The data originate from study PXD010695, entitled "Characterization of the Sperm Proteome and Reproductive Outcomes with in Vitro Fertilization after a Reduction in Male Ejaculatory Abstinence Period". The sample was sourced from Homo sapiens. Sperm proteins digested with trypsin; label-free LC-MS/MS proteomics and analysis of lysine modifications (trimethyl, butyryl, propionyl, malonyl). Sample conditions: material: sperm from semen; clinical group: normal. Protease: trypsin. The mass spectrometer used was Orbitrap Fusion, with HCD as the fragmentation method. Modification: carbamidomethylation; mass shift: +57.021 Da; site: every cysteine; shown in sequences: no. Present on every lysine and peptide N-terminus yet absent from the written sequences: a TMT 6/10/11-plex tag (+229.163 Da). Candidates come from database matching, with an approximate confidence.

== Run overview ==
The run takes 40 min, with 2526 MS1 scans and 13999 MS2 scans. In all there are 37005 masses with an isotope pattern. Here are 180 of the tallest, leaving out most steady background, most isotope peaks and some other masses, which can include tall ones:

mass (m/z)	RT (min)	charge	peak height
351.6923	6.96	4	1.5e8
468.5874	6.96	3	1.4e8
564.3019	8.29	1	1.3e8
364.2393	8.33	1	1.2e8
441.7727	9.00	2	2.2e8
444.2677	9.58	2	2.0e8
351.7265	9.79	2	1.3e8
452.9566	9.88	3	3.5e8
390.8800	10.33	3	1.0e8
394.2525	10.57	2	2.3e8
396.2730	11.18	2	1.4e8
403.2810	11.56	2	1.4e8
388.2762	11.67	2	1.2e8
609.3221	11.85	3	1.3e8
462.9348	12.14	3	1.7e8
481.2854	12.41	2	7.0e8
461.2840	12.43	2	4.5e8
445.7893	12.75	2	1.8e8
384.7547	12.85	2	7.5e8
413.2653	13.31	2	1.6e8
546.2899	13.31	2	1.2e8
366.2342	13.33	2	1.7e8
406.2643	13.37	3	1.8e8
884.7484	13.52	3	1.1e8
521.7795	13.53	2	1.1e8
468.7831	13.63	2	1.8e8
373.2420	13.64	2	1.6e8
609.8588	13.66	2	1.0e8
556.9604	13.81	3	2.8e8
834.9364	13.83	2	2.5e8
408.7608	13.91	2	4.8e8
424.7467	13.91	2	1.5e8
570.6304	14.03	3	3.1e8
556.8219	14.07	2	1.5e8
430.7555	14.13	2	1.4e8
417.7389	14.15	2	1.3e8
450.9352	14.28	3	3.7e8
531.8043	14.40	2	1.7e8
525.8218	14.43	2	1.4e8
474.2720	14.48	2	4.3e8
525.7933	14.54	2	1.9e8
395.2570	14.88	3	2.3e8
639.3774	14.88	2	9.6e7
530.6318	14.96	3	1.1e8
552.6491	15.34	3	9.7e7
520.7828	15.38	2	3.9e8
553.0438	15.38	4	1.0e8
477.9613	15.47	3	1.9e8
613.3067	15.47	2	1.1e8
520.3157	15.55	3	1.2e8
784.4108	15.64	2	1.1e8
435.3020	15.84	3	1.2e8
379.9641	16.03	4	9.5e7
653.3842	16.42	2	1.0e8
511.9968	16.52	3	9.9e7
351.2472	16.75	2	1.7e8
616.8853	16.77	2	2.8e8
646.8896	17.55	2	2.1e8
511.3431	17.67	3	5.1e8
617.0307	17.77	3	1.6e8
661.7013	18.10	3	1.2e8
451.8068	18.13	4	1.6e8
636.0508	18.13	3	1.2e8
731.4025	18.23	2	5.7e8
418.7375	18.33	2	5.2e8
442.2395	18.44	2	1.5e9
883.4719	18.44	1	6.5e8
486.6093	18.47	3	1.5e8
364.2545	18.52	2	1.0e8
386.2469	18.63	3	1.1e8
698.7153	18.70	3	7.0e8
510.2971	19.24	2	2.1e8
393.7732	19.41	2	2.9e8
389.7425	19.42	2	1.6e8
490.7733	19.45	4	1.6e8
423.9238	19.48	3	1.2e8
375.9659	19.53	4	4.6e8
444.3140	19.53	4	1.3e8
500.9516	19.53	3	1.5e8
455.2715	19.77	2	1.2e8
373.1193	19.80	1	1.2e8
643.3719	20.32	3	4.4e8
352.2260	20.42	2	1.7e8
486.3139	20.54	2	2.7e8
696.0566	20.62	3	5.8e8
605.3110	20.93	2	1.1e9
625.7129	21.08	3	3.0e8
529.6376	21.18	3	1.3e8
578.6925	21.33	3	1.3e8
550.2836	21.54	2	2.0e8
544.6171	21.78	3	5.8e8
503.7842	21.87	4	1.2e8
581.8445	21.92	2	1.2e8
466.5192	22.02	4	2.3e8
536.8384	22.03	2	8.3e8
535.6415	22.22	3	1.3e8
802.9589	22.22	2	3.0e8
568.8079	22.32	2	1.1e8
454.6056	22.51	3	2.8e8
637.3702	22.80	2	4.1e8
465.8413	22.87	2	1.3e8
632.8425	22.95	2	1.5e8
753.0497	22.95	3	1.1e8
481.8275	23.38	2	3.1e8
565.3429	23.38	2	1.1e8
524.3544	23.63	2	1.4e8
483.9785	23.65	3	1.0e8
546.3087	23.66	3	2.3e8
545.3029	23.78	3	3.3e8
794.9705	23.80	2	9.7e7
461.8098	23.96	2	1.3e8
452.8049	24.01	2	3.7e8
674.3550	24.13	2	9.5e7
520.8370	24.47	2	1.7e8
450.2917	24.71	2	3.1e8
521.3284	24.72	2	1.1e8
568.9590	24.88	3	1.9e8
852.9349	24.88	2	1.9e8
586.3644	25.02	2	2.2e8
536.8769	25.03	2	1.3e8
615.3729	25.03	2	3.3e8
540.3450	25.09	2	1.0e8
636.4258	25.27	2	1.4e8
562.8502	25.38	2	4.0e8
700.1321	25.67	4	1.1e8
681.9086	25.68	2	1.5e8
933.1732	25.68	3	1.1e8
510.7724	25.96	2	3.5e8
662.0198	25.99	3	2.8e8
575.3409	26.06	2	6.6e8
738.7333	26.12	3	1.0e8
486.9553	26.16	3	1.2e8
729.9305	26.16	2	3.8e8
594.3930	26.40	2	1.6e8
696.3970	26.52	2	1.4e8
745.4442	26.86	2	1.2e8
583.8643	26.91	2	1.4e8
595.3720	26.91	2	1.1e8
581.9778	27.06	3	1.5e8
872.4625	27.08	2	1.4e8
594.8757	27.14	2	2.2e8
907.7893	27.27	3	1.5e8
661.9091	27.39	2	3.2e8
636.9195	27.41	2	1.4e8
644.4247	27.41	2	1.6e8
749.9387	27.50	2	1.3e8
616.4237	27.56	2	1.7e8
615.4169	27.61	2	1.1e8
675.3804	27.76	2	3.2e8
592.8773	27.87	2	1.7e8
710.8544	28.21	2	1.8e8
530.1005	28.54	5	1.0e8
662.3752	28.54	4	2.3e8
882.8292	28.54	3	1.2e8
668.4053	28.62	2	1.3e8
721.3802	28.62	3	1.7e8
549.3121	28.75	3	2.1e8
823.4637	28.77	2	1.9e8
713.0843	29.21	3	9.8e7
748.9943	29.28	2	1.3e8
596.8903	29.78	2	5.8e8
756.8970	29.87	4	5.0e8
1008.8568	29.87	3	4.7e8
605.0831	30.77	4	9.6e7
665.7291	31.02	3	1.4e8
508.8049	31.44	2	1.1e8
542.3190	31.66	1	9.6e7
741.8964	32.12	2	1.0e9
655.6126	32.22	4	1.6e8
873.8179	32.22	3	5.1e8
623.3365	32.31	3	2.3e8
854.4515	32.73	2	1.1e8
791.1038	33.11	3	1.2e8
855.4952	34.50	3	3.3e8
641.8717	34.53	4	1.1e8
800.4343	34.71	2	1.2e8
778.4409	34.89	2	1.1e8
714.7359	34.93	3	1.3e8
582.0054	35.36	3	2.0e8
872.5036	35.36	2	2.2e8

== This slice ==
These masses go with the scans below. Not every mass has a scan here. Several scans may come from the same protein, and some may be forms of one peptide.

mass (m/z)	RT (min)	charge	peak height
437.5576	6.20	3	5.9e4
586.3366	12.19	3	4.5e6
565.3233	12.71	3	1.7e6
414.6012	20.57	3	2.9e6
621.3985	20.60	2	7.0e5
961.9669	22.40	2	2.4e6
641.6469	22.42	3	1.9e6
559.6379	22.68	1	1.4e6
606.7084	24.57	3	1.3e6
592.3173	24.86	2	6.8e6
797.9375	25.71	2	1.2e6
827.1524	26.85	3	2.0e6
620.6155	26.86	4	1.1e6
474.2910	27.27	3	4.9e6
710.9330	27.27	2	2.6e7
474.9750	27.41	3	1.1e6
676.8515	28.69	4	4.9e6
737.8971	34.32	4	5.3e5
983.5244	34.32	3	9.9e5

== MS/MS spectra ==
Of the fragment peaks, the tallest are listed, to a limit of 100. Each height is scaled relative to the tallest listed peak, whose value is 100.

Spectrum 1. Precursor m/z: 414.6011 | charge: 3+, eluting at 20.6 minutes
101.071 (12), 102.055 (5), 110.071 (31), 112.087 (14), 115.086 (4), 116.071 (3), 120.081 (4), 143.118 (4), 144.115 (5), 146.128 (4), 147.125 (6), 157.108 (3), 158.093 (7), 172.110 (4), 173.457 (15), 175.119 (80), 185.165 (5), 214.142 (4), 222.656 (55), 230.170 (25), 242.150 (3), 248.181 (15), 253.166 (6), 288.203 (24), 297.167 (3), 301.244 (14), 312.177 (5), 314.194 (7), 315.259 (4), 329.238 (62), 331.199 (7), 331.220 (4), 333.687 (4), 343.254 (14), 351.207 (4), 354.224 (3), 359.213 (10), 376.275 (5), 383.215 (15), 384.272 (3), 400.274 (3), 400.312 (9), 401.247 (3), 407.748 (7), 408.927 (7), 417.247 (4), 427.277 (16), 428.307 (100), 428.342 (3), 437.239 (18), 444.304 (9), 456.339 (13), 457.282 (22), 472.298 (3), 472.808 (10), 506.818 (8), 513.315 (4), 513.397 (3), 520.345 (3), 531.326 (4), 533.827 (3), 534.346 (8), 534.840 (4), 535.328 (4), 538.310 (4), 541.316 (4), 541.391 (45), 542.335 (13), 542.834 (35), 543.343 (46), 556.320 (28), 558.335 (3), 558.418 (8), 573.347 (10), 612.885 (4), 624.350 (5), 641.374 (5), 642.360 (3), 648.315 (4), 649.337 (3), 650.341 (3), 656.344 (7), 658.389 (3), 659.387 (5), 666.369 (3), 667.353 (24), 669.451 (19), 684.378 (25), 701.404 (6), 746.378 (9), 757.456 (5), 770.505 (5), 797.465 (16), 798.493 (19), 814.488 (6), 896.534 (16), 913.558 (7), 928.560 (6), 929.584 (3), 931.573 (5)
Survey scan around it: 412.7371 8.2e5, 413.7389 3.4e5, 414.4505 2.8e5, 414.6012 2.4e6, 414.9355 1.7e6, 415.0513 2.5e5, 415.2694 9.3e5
Fragment assignments: 175.119 [y1 +R] | 331.220 [y2 +R] | 444.304 [y3 +L] | 222.656 [y3(2+)] | 573.347 [y4 +E] | 701.404 [y5 +Q] | 351.207 [y5(2+)] | 814.488 [y6 +L] | 407.748 [y6(2+)] | 913.558 [y7 +V] | 457.282 [y7(2+)] | 329.238 [b1 +V] | 428.307 [b2 +V] | 541.391 [b3 +L] | 669.451 [b4 +Q] | 798.493 [b5 +E] | 534.346 [b7(2+) +LR] | 157.108 [y1-H2O] | 158.093 [y1-NH3] | 314.194 [y2-NH3] | 427.277 [y3-NH3] | 214.142 [y3-NH3(2+)] | 556.320 [y4-NH3] | 684.378 [y5-NH3] | 797.465 [y6-NH3] | 896.534 [y7-NH3] | 301.244 [a1] | 400.312 [a2] | 513.397 [a3] | 408.927 [prec-NH3(3+)] | 242.150 [LQ internal] | 101.071 [immonium Q] | 102.055 [immonium E] | 112.087 [immonium R-NH3] | 230.170 [intact tag]
Top hit: VVLQELRR, probability 0.99
Protein: Ubiquitin-conjugating enzyme E2 variant 2 (UBE2V2, Q15819) (or a close relative)

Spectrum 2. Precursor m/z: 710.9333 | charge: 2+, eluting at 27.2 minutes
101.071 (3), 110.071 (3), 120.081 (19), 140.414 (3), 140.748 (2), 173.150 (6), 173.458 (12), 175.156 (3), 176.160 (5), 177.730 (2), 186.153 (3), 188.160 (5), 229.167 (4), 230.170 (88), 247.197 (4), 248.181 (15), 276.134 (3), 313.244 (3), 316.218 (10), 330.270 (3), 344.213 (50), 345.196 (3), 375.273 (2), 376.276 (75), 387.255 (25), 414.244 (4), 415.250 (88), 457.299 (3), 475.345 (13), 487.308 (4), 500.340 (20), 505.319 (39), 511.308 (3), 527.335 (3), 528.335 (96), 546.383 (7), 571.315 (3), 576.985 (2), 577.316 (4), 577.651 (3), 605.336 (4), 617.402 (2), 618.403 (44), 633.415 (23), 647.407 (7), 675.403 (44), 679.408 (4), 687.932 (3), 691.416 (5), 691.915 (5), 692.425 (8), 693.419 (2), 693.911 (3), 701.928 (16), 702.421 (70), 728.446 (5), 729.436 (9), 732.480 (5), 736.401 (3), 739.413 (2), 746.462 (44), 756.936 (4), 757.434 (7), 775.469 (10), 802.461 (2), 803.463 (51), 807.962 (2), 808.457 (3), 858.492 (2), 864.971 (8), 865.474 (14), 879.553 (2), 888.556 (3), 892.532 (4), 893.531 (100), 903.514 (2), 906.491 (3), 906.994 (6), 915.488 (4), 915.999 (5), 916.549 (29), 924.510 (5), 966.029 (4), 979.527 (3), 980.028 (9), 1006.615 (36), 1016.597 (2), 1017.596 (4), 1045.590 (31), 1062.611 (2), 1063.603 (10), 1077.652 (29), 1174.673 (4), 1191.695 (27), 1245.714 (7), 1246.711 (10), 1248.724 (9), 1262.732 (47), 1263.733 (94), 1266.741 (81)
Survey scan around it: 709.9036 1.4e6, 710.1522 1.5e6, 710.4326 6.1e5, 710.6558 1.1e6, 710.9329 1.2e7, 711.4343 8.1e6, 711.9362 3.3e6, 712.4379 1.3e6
Fragment assignments: 376.276 [y1 +K] | 505.319 [y2 +E] | 618.403 [y3 +L] | 746.462 [y4 +Q] | 893.531 [y5 +F] | 1006.615 [y6 +I] | 1077.652 [y7 +A] | 344.213 [b1 +N] | 415.250 [b2 +A] | 528.335 [b3 +I] | 675.403 [b4 +F] | 803.463 [b5 +Q] | 916.549 [b6 +L] | 1045.590 [b7 +E] | 487.308 [y2-H2O] | 728.446 [y4-H2O] | 729.436 [y4-NH3] | 511.308 [b3-NH3] | 316.218 [a1] | 387.255 [a2] | 500.340 [a3] | 647.407 [a4] | 775.469 [a5] | 888.556 [a6] | 1017.596 [a7] | 701.928 [prec-H2O(2+)] | 702.421 [prec-NH3(2+)] | 276.134 [FQ internal] | 101.071 [immonium Q] | 120.081 [immonium F] | 230.170 [intact tag]
Top hit: NAIFQLEK, probability 0.99
Protein: Ubiquitin-like modifier-activating enzyme 6 (UBA6, A0AVT1)

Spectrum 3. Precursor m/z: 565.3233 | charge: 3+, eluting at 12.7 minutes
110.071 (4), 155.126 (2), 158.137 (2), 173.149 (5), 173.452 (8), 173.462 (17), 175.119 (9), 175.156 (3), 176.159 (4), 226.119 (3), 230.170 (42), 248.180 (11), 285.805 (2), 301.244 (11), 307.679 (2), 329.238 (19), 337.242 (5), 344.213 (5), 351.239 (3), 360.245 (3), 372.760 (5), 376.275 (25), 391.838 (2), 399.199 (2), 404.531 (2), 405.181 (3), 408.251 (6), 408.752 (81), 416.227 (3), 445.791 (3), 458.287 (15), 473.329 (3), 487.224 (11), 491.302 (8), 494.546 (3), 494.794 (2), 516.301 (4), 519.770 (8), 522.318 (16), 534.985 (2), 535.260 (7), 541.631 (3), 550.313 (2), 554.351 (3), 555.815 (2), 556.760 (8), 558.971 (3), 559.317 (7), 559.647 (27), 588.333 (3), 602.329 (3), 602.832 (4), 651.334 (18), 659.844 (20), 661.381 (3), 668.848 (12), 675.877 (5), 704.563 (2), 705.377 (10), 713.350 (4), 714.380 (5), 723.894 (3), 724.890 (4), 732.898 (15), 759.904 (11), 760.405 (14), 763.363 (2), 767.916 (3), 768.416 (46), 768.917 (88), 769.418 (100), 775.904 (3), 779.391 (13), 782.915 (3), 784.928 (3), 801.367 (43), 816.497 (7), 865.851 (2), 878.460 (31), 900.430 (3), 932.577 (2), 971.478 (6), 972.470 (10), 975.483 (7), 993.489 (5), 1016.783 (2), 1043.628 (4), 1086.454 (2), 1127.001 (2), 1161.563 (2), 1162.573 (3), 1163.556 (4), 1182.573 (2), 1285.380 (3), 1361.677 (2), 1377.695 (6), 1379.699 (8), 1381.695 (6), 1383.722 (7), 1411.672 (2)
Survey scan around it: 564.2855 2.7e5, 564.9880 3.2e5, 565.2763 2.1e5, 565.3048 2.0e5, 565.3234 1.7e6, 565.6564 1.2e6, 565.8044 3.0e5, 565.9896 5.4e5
Fragment assignments: 376.275 [y1 +K] | 491.302 [y2 +D] | 651.334 [y3 +C] | 779.391 [y4 +Q] | 878.460 [y5 +V] | 993.489 [y6 +D] | 675.877 [y7(2+) +K] | 344.213 [b1 +N] | 351.239 [b2(2+) +K] | 816.497 [b3 +D] | 408.752 [b3(2+)] | 458.287 [b4(2+) +V] | 1043.628 [b5 +Q] | 522.318 [b5(2+)] | 602.329 [b6(2+) +C] | 659.844 [b7(2+) +D] | 975.483 [y6-H2O] | 559.317 [prec-H2O(3+)] | 559.647 [prec-NH3(3+)] | 230.170 [intact tag]
Top hit: NKDVQCDK, probability 0.99
Protein: Dynein axonemal intermediate chain 4 (DNAI4, Q5VTH9)
Looks chimeric with: VPQCPSGR, 2+, precursor 565.30. Ions: 175.119 [y1] | 416.227 [y4] | 554.351 [b3] | 714.380 [b4] | 801.367 [y7]

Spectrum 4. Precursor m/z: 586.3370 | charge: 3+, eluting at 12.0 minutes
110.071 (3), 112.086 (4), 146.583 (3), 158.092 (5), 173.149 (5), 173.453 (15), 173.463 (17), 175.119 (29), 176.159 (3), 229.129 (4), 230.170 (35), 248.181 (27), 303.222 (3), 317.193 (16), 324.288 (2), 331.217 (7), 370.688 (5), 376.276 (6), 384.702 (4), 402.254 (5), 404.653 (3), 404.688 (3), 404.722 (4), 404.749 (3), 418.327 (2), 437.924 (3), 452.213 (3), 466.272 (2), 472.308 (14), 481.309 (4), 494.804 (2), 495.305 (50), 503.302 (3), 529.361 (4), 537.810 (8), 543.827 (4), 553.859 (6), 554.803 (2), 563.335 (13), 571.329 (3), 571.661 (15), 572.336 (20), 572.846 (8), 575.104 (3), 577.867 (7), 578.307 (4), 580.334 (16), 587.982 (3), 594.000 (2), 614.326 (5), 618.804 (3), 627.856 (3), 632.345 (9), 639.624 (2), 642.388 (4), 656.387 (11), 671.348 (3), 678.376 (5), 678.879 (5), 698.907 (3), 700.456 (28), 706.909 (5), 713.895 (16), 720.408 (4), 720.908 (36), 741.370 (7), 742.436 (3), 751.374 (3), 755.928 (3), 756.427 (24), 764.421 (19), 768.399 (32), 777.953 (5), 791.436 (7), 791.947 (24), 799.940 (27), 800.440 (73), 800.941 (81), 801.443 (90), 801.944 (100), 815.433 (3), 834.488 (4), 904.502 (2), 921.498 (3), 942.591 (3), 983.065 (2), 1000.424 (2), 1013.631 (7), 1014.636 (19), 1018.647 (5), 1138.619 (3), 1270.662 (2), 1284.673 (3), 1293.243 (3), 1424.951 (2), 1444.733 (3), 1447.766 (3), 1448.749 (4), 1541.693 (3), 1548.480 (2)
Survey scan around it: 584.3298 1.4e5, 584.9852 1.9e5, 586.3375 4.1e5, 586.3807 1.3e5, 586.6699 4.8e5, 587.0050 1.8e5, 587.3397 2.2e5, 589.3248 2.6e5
Fragment assignments: 175.119 [y1 +R] | 317.193 [y3 +AA] | 614.326 [y6 +PAE] | 671.348 [y7 +G] | 768.399 [y8 +P] | 384.702 [y8(2+)] | 563.335 [y9(2+) +K] | 627.856 [y10(2+) +E] | 678.376 [y11(2+) +T] | 713.895 [y12(2+) +A] | 331.217 [b1 +T] | 402.254 [b2 +A] | 503.302 [b3 +T] | 632.345 [b4 +E] | 495.305 [b5(2+) +K] | 543.827 [b6(2+) +P] | 572.336 [b7(2+) +G] | 656.387 [b9(2+) +PA] | 720.908 [b10(2+) +E] | 756.427 [b11(2+) +A] | 791.947 [b12(2+) +A] | 158.092 [y1-NH3] | 229.129 [y2-NH3] | 751.374 [y8-NH3] | 303.222 [a1] | 580.334 [prec-H2O(3+)] | 452.213 [PGPAE internal] | 112.086 [immonium R-NH3] | 230.170 [intact tag] | 678.879 [y11(2+)+i]
Top hit: TATEKPGPAEAAR, probability 0.99
Protein: NADPH:adrenodoxin oxidoreductase, mitochondrial (FDXR, P22570)

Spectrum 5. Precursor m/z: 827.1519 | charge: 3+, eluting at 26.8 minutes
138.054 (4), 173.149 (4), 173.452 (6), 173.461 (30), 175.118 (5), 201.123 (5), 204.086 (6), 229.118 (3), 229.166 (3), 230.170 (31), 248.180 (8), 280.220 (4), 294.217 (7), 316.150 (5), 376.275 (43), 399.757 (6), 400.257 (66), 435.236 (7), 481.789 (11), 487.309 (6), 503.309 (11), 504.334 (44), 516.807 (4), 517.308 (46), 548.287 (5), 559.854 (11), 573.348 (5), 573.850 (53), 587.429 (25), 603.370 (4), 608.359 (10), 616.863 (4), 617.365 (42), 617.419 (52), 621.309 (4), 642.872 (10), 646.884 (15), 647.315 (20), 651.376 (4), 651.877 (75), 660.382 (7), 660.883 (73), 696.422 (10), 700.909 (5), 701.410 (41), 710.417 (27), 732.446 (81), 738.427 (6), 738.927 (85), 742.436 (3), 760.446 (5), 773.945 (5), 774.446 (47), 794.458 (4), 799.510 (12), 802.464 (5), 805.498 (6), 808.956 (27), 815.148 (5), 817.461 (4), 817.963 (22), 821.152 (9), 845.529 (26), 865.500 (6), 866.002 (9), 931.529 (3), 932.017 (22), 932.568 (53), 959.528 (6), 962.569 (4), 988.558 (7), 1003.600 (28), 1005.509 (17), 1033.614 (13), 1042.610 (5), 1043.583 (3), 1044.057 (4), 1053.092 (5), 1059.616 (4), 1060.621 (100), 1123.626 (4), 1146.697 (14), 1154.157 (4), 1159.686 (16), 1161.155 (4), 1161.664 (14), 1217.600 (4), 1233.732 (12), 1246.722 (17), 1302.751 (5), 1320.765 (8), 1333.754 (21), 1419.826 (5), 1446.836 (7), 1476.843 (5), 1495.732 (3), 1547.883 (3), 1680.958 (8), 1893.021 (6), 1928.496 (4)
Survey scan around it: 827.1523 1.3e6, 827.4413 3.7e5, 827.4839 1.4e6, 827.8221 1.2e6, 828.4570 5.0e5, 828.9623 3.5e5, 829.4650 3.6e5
Fragment assignments: 376.275 [y1 +K] | 504.334 [y2 +Q] | 617.419 [y3 +L] | 732.446 [y4 +D] | 845.529 [y5 +I] | 932.568 [y6 +S] | 1003.600 [y7 +A] | 1060.621 [y8 +G] | 1159.686 [y9 +V] | 1246.722 [y10 +S] | 1333.754 [y11 +S] | 1446.836 [y12 +L] | 1893.021 [y16] | 587.429 [b1 +K] | 294.217 [b1(2+)] | 799.510 [b3 +PD] | 400.257 [b3(2+)] | 962.569 [b4 +Y] | 481.789 [b4(2+)] | 1033.614 [b5 +A] | 517.308 [b5(2+)] | 1146.697 [b6 +L] | 573.850 [b6(2+)] | 1233.732 [b7 +S] | 617.365 [b7(2+)] | 1320.765 [b8 +S] | 660.883 [b8(2+)] | 1419.826 [b9 +V] | 710.417 [b9(2+)] | 1476.843 [b10 +G] | 738.927 [b10(2+)] | 1547.883 [b11 +A] | 774.446 [b11(2+)] | 817.963 [b12(2+) +S] | 932.017 [b14(2+) +ID] | 988.558 [b15(2+) +L] | 487.309 [y2-NH3] | 1042.610 [y8-H2O] | 608.359 [b7-H2O(2+)] | 1302.751 [b8-H2O] | 651.877 [b8-H2O(2+)] | 701.410 [b9-H2O(2+)] | 808.956 [b12-H2O(2+)] | 865.500 [b13-H2O(2+)] | 821.152 [prec-H2O(3+)] | 201.123 [LS internal] | 229.118 [ID internal] | 316.150 [SID internal] | 230.170 [intact tag] | 866.002 [b13-H2O(2+)+i]
Top hit: KPDYALSSVGASIDLQK, probability 0.99
Protein: Sperm-associated antigen 4 protein (SPAG4, Q9NPE6)

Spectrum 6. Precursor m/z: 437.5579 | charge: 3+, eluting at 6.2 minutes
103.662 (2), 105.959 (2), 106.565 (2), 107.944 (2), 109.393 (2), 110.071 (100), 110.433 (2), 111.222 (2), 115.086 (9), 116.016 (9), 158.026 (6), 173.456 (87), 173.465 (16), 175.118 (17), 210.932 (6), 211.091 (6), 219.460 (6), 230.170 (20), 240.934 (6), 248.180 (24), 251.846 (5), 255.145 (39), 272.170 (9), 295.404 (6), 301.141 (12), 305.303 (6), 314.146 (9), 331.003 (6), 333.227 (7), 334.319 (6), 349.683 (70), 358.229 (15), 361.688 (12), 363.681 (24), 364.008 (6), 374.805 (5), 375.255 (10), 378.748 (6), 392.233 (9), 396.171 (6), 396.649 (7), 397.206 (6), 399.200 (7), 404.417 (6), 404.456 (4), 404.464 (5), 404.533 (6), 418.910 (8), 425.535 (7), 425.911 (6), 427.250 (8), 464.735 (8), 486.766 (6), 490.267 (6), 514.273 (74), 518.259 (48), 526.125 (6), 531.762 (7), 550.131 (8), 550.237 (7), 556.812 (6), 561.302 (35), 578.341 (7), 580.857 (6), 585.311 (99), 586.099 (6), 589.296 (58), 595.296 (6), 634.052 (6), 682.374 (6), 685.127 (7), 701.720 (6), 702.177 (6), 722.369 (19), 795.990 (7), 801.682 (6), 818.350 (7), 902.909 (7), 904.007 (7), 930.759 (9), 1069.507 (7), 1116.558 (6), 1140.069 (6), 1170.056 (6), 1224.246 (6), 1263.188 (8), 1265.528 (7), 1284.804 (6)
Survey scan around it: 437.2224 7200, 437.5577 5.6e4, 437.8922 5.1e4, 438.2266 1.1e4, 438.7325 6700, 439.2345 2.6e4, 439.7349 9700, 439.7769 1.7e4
Fragment assignments: 175.118 [y1 +R] | 272.170 [y2 +P] | 514.273 [y5 +GGQ] | 585.311 [y6 +A] | 722.369 [y7 +H] | 361.688 [y7(2+)] | 397.206 [y8(2+) +A] | 358.229 [b1 +Q] | 518.259 [b2 +C] | 589.296 [b3 +A] | 363.681 [b4(2+) +H] | 399.200 [b5(2+) +A] | 255.145 [y2-NH3] | 490.267 [a2] | 561.302 [a3] | 314.146 [AGGQ internal] | 110.071 [immonium H] | 230.170 [intact tag]
Top hit: QCAHAGGQPR, probability 0.99
Protein: Mucin-5B (MUC5B, Q9HC84)

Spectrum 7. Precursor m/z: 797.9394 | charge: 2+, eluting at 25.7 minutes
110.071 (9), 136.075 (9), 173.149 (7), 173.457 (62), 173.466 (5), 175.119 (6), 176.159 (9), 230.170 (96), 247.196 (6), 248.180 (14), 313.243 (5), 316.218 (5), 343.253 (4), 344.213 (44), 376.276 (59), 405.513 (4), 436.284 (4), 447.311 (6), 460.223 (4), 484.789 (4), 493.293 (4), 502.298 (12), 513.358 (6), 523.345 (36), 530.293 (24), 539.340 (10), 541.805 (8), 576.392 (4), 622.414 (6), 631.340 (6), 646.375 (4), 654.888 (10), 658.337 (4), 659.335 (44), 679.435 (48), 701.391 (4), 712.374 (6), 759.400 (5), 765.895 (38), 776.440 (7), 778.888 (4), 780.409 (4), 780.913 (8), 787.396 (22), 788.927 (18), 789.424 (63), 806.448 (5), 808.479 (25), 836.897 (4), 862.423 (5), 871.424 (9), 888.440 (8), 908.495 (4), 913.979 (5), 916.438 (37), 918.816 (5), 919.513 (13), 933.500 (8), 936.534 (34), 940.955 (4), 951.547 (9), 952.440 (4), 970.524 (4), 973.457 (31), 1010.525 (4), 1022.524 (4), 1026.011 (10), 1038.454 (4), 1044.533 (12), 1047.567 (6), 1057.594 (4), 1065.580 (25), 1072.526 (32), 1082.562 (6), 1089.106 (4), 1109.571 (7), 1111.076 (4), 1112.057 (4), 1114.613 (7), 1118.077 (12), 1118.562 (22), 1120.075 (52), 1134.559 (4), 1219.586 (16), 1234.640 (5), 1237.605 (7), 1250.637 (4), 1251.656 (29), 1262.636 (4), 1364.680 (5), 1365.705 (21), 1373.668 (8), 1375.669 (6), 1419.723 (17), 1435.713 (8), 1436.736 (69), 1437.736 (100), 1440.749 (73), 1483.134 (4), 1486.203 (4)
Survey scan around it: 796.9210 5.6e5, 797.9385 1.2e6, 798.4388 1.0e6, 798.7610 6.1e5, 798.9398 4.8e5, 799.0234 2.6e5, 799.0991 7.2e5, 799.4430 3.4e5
Fragment assignments: 376.276 [y1 +K] | 523.345 [y2 +F] | 622.414 [y3 +V] | 679.435 [y4 +G] | 808.479 [y5 +E] | 936.534 [y6 +Q] | 1065.580 [y7 +E] | 1251.656 [y8 +W] | 344.213 [b1 +N] | 530.293 [b2 +W] | 659.335 [b3 +E] | 787.396 [b4 +Q] | 916.438 [b5 +E] | 973.457 [b6 +G] | 1072.526 [b7 +V] | 1219.586 [b8 +F] | 919.513 [y6-NH3] | 1047.567 [y7-H2O] | 1234.640 [y8-NH3] | 316.218 [a1] | 502.298 [a2] | 631.340 [a3] | 759.400 [a4] | 888.440 [a5] | 1044.533 [a7] | 788.927 [prec-H2O(2+)] | 789.424 [prec-NH3(2+)] | 230.170 [intact tag]
Top hit: NWEQEGVFK, probability 0.99
Protein: Mucin-5B (MUC5B, Q9HC84)

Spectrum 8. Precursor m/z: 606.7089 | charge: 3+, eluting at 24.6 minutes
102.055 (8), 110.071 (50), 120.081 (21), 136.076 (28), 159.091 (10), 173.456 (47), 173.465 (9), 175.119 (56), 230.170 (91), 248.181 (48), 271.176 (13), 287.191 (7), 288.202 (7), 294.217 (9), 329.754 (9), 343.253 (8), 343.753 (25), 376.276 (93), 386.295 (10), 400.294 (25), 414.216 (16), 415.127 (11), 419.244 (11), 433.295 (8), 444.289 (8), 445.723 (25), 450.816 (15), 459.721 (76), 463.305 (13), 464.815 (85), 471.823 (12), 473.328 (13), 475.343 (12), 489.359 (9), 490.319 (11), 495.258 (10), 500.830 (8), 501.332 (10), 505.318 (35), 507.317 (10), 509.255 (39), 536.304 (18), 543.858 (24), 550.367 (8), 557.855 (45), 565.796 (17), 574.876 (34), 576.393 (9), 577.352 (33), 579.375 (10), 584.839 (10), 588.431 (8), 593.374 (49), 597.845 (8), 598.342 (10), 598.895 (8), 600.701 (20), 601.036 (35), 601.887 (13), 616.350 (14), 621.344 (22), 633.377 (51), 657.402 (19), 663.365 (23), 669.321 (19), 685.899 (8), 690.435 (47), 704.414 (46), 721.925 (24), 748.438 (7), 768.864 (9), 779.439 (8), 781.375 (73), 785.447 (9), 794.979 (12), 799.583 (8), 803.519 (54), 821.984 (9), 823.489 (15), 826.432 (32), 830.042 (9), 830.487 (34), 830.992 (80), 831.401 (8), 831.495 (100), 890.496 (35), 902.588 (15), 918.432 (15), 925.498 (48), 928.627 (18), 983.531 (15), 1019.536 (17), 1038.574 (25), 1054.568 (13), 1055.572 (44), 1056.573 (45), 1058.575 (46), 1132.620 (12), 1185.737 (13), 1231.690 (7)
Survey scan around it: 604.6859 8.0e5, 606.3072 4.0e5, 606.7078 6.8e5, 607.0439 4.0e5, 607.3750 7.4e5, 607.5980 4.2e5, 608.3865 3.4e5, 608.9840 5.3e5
Fragment assignments: 376.276 [y1 +K] | 505.318 [y2 +E] | 633.377 [y3 +Q] | 704.414 [y4 +A] | 890.496 [y5 +W] | 1019.536 [y6 +E] | 1132.620 [y7 +L] | 1231.690 [y8 +V] | 616.350 [y8(2+)] | 294.217 [b1(2+) +K] | 343.753 [b2(2+) +V] | 799.583 [b3 +L] | 400.294 [b3(2+)] | 928.627 [b4 +E] | 464.815 [b4(2+)] | 557.855 [b5(2+) +W] | 1185.737 [b6 +A] | 593.374 [b6(2+)] | 657.402 [b7(2+) +Q] | 721.925 [b8(2+) +E] | 600.701 [prec-H2O(3+)] | 601.036 [prec-NH3(3+)] | 102.055 [immonium E] | 159.091 [immonium W] | 230.170 [intact tag]
Top hit: KVLEWAQEK, probability 0.99
Protein: Protein FAM118B (FAM118B, Q9BPY3)

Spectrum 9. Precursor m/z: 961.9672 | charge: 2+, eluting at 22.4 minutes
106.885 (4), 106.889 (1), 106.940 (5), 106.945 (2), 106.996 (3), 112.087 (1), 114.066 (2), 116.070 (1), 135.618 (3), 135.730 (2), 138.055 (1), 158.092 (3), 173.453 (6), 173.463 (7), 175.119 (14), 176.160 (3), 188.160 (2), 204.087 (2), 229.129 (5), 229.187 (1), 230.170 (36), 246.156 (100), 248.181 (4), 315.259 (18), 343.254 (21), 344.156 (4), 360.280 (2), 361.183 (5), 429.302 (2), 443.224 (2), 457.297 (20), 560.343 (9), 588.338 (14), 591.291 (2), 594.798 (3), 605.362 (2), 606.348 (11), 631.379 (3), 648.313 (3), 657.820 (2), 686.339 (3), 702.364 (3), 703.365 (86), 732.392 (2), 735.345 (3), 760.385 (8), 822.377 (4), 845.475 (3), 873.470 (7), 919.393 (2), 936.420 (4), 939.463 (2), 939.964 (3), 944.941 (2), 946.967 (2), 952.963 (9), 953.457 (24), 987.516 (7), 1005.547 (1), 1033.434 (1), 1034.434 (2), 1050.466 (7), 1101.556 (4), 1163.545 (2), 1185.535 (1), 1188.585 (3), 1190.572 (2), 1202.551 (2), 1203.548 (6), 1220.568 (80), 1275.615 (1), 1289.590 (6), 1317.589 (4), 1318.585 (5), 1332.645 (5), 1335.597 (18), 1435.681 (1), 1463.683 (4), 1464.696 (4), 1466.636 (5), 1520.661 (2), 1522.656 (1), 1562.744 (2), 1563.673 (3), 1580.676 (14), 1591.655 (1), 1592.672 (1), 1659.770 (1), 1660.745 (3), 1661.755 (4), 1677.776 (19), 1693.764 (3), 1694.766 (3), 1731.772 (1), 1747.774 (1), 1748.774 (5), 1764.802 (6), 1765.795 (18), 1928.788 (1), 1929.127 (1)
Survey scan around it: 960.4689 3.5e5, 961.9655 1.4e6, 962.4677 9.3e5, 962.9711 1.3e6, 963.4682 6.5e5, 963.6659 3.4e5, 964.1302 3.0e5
Fragment assignments: 175.119 [y1 +R] | 246.156 [y2 +A] | 361.183 [y3 +D] | 591.291 [y5 +MV] | 648.313 [y6 +G] | 735.345 [y7 +S] | 822.377 [y8 +S] | 936.420 [y9 +N] | 1050.466 [y10 +N] | 1163.545 [y11 +I] | 1220.568 [y12 +G] | 1335.597 [y13 +N(deam)] | 1466.636 [y14 +M] | 1580.676 [y15 +N] | 343.254 [b1 +I] | 457.297 [b2 +N] | 588.338 [b3 +M] | 703.365 [b4 +N(deam)] | 760.385 [b5 +G] | 873.470 [b6 +I] | 987.516 [b7 +N] | 1101.556 [b8 +N] | 1188.585 [b9 +S] | 1275.615 [b10 +S] | 1332.645 [b11 +G] | 1463.683 [b12 +M] | 1562.744 [b13 +V] | 1677.776 [b14 +D] | 158.092 [y1-NH3] | 229.129 [y2-NH3] | 344.156 [y3-NH3] | 443.224 [y4-NH3] | 919.393 [y9-NH3] | 1033.434 [y10-NH3] | 1202.551 [y12-H2O] | 1203.548 [y12-NH3] | 1317.589 [y13-H2O] | 686.339 [b4-NH3] | 1659.770 [b14-H2O] | 1660.745 [b14-NH3] | 1731.772 [b15-NH3] | 315.259 [a1] | 429.302 [a2] | 560.343 [a3] | 732.392 [a5] | 845.475 [a6] | 1435.681 [a12] | 952.963 [prec-H2O(2+)] | 953.457 [prec-NH3(2+)] | 112.087 [immonium R-NH3] | 230.170 [intact tag] | 1318.585 [y13-H2O+i] | 1464.696 [b12+i] | 1661.755 [b14-NH3+i]
Top hit: INMN(deam)GINNSSGMVDAR, probability 0.99
Protein: Ubiquitin-conjugating enzyme E2 variant 2 (UBE2V2, Q15819)

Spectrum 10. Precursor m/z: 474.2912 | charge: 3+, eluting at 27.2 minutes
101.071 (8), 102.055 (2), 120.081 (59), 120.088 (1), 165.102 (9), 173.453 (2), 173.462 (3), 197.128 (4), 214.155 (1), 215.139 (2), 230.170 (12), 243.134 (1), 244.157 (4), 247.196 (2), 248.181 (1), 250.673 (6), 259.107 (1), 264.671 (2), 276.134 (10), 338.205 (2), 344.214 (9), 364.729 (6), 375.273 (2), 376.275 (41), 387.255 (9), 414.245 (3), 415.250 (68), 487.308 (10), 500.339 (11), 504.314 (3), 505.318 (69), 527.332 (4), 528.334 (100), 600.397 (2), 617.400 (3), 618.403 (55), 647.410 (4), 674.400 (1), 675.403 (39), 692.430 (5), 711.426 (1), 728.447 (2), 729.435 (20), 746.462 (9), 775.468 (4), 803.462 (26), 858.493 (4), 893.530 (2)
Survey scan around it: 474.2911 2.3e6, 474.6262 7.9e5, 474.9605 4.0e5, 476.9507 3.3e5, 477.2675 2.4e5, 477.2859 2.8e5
Same neutral mass as scan 2, in a different charge state and at about the same time. Recurring here: scan 2's b3, b4, b5, y1, y2, y3, y4 and y5.
Fragment assignments: 376.275 [y1 +K] | 505.318 [y2 +E] | 618.403 [y3 +L] | 746.462 [y4 +Q] | 893.530 [y5 +F] | 344.214 [b1 +N] | 415.250 [b2 +A] | 528.334 [b3 +I] | 675.403 [b4 +F] | 803.462 [b5 +Q] | 487.308 [y2-H2O] | 244.157 [y2-H2O(2+)] | 600.397 [y3-H2O] | 728.447 [y4-H2O] | 729.435 [y4-NH3] | 364.729 [y4-H2O(2+)] | 387.255 [a2] | 500.339 [a3] | 647.410 [a4] | 775.468 [a5] | 215.139 [LE-CO internal] | 243.134 [LE internal] | 276.134 [FQ internal] | 101.071 [immonium Q] | 102.055 [immonium E] | 120.081 [immonium F] | 230.170 [intact tag]
Top hit: NAIFQLEK, probability 0.99
Protein: Ubiquitin-like modifier-activating enzyme 6 (UBA6, A0AVT1)

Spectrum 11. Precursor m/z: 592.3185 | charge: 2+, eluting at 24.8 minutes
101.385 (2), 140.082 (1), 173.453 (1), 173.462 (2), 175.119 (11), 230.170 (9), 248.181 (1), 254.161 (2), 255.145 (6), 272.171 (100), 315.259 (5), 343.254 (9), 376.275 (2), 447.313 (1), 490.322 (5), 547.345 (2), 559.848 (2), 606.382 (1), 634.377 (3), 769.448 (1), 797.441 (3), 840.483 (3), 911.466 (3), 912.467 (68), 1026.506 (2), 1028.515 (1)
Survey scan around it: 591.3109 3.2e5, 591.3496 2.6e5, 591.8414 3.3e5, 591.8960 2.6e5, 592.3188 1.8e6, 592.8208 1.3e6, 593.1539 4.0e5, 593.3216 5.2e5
Fragment assignments: 175.119 [y1 +R] | 272.171 [y2 +P] | 343.254 [b1 +I] | 490.322 [b2 +F] | 547.345 [b3 +G] | 634.377 [b4 +S] | 797.441 [b5 +Y] | 912.467 [b6 +D] | 254.161 [y2-H2O] | 255.145 [y2-NH3] | 315.259 [a1] | 606.382 [a4] | 769.448 [a5] | 230.170 [intact tag]
Top hit: IFGSYDPR, probability 0.99
Protein: Cathepsin G (CTSG, P08311)

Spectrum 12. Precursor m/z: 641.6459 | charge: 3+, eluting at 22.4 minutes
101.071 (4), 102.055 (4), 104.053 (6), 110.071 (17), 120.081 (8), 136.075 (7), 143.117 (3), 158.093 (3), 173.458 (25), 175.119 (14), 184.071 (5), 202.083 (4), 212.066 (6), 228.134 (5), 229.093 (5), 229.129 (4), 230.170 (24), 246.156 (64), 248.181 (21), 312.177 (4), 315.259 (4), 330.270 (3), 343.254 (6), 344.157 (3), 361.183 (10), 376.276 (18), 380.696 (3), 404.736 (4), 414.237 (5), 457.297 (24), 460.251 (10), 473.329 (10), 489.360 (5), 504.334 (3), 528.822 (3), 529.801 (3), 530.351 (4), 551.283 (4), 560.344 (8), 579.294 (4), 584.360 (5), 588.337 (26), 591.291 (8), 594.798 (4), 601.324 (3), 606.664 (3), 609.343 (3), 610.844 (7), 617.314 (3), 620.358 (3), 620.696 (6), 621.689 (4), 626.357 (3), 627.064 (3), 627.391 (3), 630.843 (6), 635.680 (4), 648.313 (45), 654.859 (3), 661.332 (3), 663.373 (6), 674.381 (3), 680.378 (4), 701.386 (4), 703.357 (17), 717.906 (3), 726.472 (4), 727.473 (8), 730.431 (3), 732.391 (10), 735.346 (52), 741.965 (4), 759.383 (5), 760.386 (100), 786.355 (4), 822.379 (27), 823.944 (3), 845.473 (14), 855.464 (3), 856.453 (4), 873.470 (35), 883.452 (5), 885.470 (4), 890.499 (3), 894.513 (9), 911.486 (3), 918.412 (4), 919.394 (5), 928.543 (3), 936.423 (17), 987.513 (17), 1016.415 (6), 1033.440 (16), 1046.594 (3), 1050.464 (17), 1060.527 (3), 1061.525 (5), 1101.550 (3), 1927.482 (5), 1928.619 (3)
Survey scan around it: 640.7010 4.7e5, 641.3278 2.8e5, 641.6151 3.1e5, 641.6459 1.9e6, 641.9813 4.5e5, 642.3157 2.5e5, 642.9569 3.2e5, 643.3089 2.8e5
The same neutral mass as scan 9, in a different charge state and at about the same time. Shared peaks include that scan's y2, y3, y5, y6, y7, y8, y9 and y10.
Fragment assignments: 175.119 [y1 +R] | 246.156 [y2 +A] | 361.183 [y3 +D] | 460.251 [y4 +V] | 591.291 [y5 +M] | 648.313 [y6 +G] | 735.346 [y7 +S] | 822.379 [y8 +S] | 936.423 [y9 +N] | 1050.464 [y10 +N] | 343.254 [b1 +I] | 457.297 [b2 +N] | 588.337 [b3 +M] | 703.357 [b4 +N(deam)] | 760.386 [b5 +G] | 873.470 [b6 +I] | 987.513 [b7 +N] | 1101.550 [b8 +N] | 158.093 [y1-NH3] | 229.129 [y2-NH3] | 344.157 [y3-NH3] | 918.412 [y9-H2O] | 919.394 [y9-NH3] | 1033.440 [y10-NH3] | 855.464 [b6-H2O] | 315.259 [a1] | 560.344 [a3] | 732.391 [a5] | 845.473 [a6] | 184.071 [NS-H2O internal] | 202.083 [NS internal] | 228.134 [IN internal] | 229.093 [NN internal] | 104.053 [immonium M] | 230.170 [intact tag]
Top hit: INMN(deam)GINNSSGMVDAR, probability 0.99
Protein: Ubiquitin-conjugating enzyme E2 variant 2 (UBE2V2, Q15819)

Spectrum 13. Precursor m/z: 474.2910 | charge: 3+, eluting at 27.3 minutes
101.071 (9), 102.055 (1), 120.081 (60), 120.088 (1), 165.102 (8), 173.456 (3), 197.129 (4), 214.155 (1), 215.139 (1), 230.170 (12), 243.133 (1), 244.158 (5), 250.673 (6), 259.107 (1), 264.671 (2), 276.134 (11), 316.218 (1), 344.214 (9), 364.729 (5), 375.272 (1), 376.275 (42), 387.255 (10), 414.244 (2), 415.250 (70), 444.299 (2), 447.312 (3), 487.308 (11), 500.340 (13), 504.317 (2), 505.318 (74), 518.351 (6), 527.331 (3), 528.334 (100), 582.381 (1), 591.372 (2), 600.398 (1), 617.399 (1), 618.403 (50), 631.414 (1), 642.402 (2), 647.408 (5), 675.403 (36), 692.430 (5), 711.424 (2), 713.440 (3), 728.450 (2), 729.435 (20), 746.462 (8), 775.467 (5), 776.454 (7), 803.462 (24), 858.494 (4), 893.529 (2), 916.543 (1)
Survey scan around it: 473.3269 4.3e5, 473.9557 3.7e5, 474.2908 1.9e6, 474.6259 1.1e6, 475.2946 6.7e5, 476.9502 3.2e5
The same precursor as scan 10 and at about the same time. Recurring here: scan 10's b3, b4, b5, y1, y2, y3, y4 and y5.
Fragment assignments: 376.275 [y1 +K] | 505.318 [y2 +E] | 618.403 [y3 +L] | 746.462 [y4 +Q] | 893.529 [y5 +F] | 344.214 [b1 +N] | 415.250 [b2 +A] | 528.334 [b3 +I] | 675.403 [b4 +F] | 803.462 [b5 +Q] | 916.543 [b6 +L] | 487.308 [y2-H2O] | 244.158 [y2-H2O(2+)] | 600.398 [y3-H2O] | 728.450 [y4-H2O] | 729.435 [y4-NH3] | 364.729 [y4-H2O(2+)] | 316.218 [a1] | 387.255 [a2] | 500.340 [a3] | 647.408 [a4] | 775.467 [a5] | 215.139 [LE-CO internal] | 243.133 [LE internal] | 276.134 [FQ internal] | 101.071 [immonium Q] | 102.055 [immonium E] | 120.081 [immonium F] | 230.170 [intact tag]
Top hit: NAIFQLEK, probability 0.99
Protein: Ubiquitin-like modifier-activating enzyme 6 (UBA6, A0AVT1)

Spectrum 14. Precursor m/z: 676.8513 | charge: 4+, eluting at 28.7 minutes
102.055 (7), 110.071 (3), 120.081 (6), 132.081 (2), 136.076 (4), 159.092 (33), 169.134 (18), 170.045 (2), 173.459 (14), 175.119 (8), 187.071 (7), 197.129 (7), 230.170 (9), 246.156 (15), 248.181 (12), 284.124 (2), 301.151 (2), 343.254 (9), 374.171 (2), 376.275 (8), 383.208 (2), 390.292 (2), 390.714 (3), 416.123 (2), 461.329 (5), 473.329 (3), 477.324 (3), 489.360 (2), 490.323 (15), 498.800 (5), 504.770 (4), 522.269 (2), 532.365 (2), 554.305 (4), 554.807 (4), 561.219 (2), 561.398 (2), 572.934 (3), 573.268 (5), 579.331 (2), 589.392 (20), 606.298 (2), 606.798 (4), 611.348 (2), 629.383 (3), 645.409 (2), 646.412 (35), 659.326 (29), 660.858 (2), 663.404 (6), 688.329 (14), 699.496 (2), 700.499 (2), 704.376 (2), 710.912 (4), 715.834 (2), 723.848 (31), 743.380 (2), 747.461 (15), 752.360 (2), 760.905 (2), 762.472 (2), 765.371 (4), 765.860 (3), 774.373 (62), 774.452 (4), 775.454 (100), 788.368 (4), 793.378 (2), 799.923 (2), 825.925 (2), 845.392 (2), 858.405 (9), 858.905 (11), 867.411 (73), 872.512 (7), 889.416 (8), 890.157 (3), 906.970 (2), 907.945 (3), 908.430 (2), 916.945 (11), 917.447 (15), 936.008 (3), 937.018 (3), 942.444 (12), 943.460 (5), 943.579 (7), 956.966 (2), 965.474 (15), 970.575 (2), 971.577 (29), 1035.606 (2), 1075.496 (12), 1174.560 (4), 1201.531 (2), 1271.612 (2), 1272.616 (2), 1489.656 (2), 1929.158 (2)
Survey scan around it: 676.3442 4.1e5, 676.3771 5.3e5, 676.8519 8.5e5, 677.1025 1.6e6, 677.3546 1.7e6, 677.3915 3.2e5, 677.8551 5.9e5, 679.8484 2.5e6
Fragment assignments: 175.119 [y1 +R] | 246.156 [y2 +A] | 522.269 [y4 +FE] | 659.326 [y5 +H] | 845.392 [y7 +AD] | 942.444 [y8 +P] | 606.798 [y10(2+) +NR] | 688.329 [y11(2+) +Y] | 723.848 [y12(2+) +A] | 774.373 [y13(2+) +T] | 867.411 [y14(2+) +W] | 916.945 [y15(2+) +V] | 965.474 [y16(2+) +P] | 343.254 [b1 +L] | 490.323 [b2 +F] | 589.392 [b3 +V] | 646.412 [b4 +G] | 775.454 [b5 +E] | 872.512 [b6 +P] | 971.577 [b7 +V] | 765.371 [y13-H2O(2+)] | 765.860 [y13-NH3(2+)] | 858.405 [y14-H2O(2+)] | 858.905 [y14-NH3(2+)] | 907.945 [y15-H2O(2+)] | 908.430 [y15-NH3(2+)] | 956.966 [y16-NH3(2+)] | 561.398 [a3] | 747.461 [a5] | 943.579 [a7] | 169.134 [PV-CO internal] | 187.071 [GE internal] | 197.129 [PV internal] | 284.124 [GEP internal] | 383.208 [PVW internal] | 102.055 [immonium E] | 110.071 [immonium H] | 120.081 [immonium F] | 136.076 [immonium Y] | 159.092 [immonium W] | 230.170 [intact tag] | 917.447 [y15(2+)+i]
Top hit: LFVGEPVWTAYNRPADHFEAR, probability 0.99
Protein: Acireductone dioxygenase (ADI1, Q9BV57)

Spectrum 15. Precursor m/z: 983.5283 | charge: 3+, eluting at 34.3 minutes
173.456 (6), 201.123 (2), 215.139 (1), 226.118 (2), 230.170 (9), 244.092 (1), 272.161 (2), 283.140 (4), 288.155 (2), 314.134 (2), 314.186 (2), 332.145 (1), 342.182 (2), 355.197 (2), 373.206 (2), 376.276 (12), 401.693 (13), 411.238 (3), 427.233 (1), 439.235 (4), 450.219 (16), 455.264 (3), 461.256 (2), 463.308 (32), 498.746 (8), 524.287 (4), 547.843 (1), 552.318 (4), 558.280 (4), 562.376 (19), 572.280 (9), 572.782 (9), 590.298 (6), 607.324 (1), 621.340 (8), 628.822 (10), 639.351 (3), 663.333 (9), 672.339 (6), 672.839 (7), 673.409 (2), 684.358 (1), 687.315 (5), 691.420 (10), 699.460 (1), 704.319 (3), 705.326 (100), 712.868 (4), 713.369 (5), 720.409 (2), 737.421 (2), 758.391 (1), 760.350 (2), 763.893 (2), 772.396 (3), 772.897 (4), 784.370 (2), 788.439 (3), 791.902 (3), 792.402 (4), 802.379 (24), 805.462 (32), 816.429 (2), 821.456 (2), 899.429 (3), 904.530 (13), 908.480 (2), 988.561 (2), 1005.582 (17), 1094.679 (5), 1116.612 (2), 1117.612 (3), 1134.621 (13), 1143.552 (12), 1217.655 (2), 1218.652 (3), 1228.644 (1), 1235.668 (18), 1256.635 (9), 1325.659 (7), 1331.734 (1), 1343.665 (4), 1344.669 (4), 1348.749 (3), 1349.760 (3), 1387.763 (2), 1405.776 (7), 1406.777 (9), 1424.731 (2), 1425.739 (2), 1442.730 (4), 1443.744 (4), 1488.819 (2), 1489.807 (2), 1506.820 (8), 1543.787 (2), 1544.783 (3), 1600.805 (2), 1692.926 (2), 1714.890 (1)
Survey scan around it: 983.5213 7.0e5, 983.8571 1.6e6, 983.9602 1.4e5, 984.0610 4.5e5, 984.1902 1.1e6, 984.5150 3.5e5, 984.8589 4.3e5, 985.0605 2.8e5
Fragment assignments: 376.276 [y1 +K] | 463.308 [y2 +S] | 562.376 [y3 +V] | 691.420 [y4 +E] | 805.462 [y5 +N] | 904.530 [y6 +V] | 1005.582 [y7 +T] | 1134.621 [y8 +E] | 1235.668 [y9 +T] | 1348.749 [y10 +L] | 1405.776 [y11 +G] | 1506.820 [y12 +T] | 1692.926 [y14 +SV] | 461.256 [b3 +SGS] | 590.298 [b4 +E] | 705.326 [b5 +D] | 802.379 [b6 +P] | 899.429 [b7 +P] | 1143.552 [b9 +PF] | 1256.635 [b10 +L] | 1343.665 [b11 +S] | 1442.730 [b12 +V] | 1543.787 [b13 +T] | 1600.805 [b14 +G] | 673.409 [y4-H2O] | 788.439 [y5-NH3] | 1116.612 [y8-H2O] | 1217.655 [y9-H2O] | 1218.652 [y9-NH3] | 1331.734 [y10-NH3] | 1387.763 [y11-H2O] | 1488.819 [y12-H2O] | 1489.807 [y12-NH3] | 687.315 [b5-H2O] | 784.370 [b6-H2O] | 1325.659 [b11-H2O] | 1424.731 [b12-H2O] | 1228.644 [a10] | 201.123 [LS internal] | 215.139 [LT internal] | 244.092 [NE internal] | 272.161 [TGL internal] | 288.155 [SVT internal] | 314.134 [TET-H2O internal] | 332.145 [TET internal] | 342.182 [PPF internal] | 373.206 [TGLT internal] | 439.235 [PPPF internal] | 455.264 [PPFL internal] | 552.318 [PPPFL internal] | 639.351 [PPPFLS internal] | 230.170 [intact tag] | 1344.669 [b11+i] | 1349.760 [y10+i] | 1406.777 [y11+i] | 1425.739 [b12-H2O+i] | 1443.744 [b12+i] | 1544.783 [b13+i]
Top hit: SGSEDPPPFLSVTGLTETVNEVSK, probability 0.90
Protein: T-complex protein 11 homolog (TCP11, Q8WWU5)

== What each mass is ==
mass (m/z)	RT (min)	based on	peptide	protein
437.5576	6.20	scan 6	QCAHAGGQPR	MUC5B
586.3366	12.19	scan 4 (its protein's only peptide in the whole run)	TATEKPGPAEAAR	FDXR (rests on one peptide)
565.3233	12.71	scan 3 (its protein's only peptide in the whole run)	NKDVQCDK	DNAI4 (rests on one peptide)
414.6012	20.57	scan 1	VVLQELRR	UBE2V2 (or a close relative)
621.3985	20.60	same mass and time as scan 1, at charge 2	VVLQELRR	UBE2V2 (or a close relative)
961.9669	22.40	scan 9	INMN(deam)GINNSSGMVDAR	UBE2V2
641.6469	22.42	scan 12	INMN(deam)GINNSSGMVDAR	UBE2V2
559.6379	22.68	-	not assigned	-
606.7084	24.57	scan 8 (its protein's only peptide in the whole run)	KVLEWAQEK	FAM118B (rests on one peptide)
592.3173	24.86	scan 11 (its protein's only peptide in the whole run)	IFGSYDPR	CTSG (rests on one peptide)
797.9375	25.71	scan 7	NWEQEGVFK	MUC5B
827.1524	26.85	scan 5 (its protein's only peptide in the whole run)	KPDYALSSVGASIDLQK	SPAG4 (rests on one peptide)
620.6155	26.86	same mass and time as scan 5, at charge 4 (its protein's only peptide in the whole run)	KPDYALSSVGASIDLQK	SPAG4 (rests on one peptide)
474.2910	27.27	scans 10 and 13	NAIFQLEK	UBA6
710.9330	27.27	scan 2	NAIFQLEK	UBA6
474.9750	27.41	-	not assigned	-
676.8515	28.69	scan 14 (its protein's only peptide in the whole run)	LFVGEPVWTAYNRPADHFEAR	ADI1 (rests on one peptide)
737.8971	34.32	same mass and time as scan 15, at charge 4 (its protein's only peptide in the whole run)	SGSEDPPPFLSVTGLTETVNEVSK	TCP11 (rests on one peptide)
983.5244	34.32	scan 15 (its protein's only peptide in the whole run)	SGSEDPPPFLSVTGLTETVNEVSK	TCP11 (rests on one peptide)

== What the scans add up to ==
- Scans 1, 9 and 12: 2 peptides of Ubiquitin-conjugating enzyme E2 variant 2 (UBE2V2, Q15819). These scans cover residues 86-101 and 117-124 of its 145 residues. 1 of the peptides could also come from a close relative.
- Scans 6 and 7: 2 peptides of Mucin-5B (MUC5B, Q9HC84). These scans cover residues 308-317 and 1578-1586 of its 5762 residues.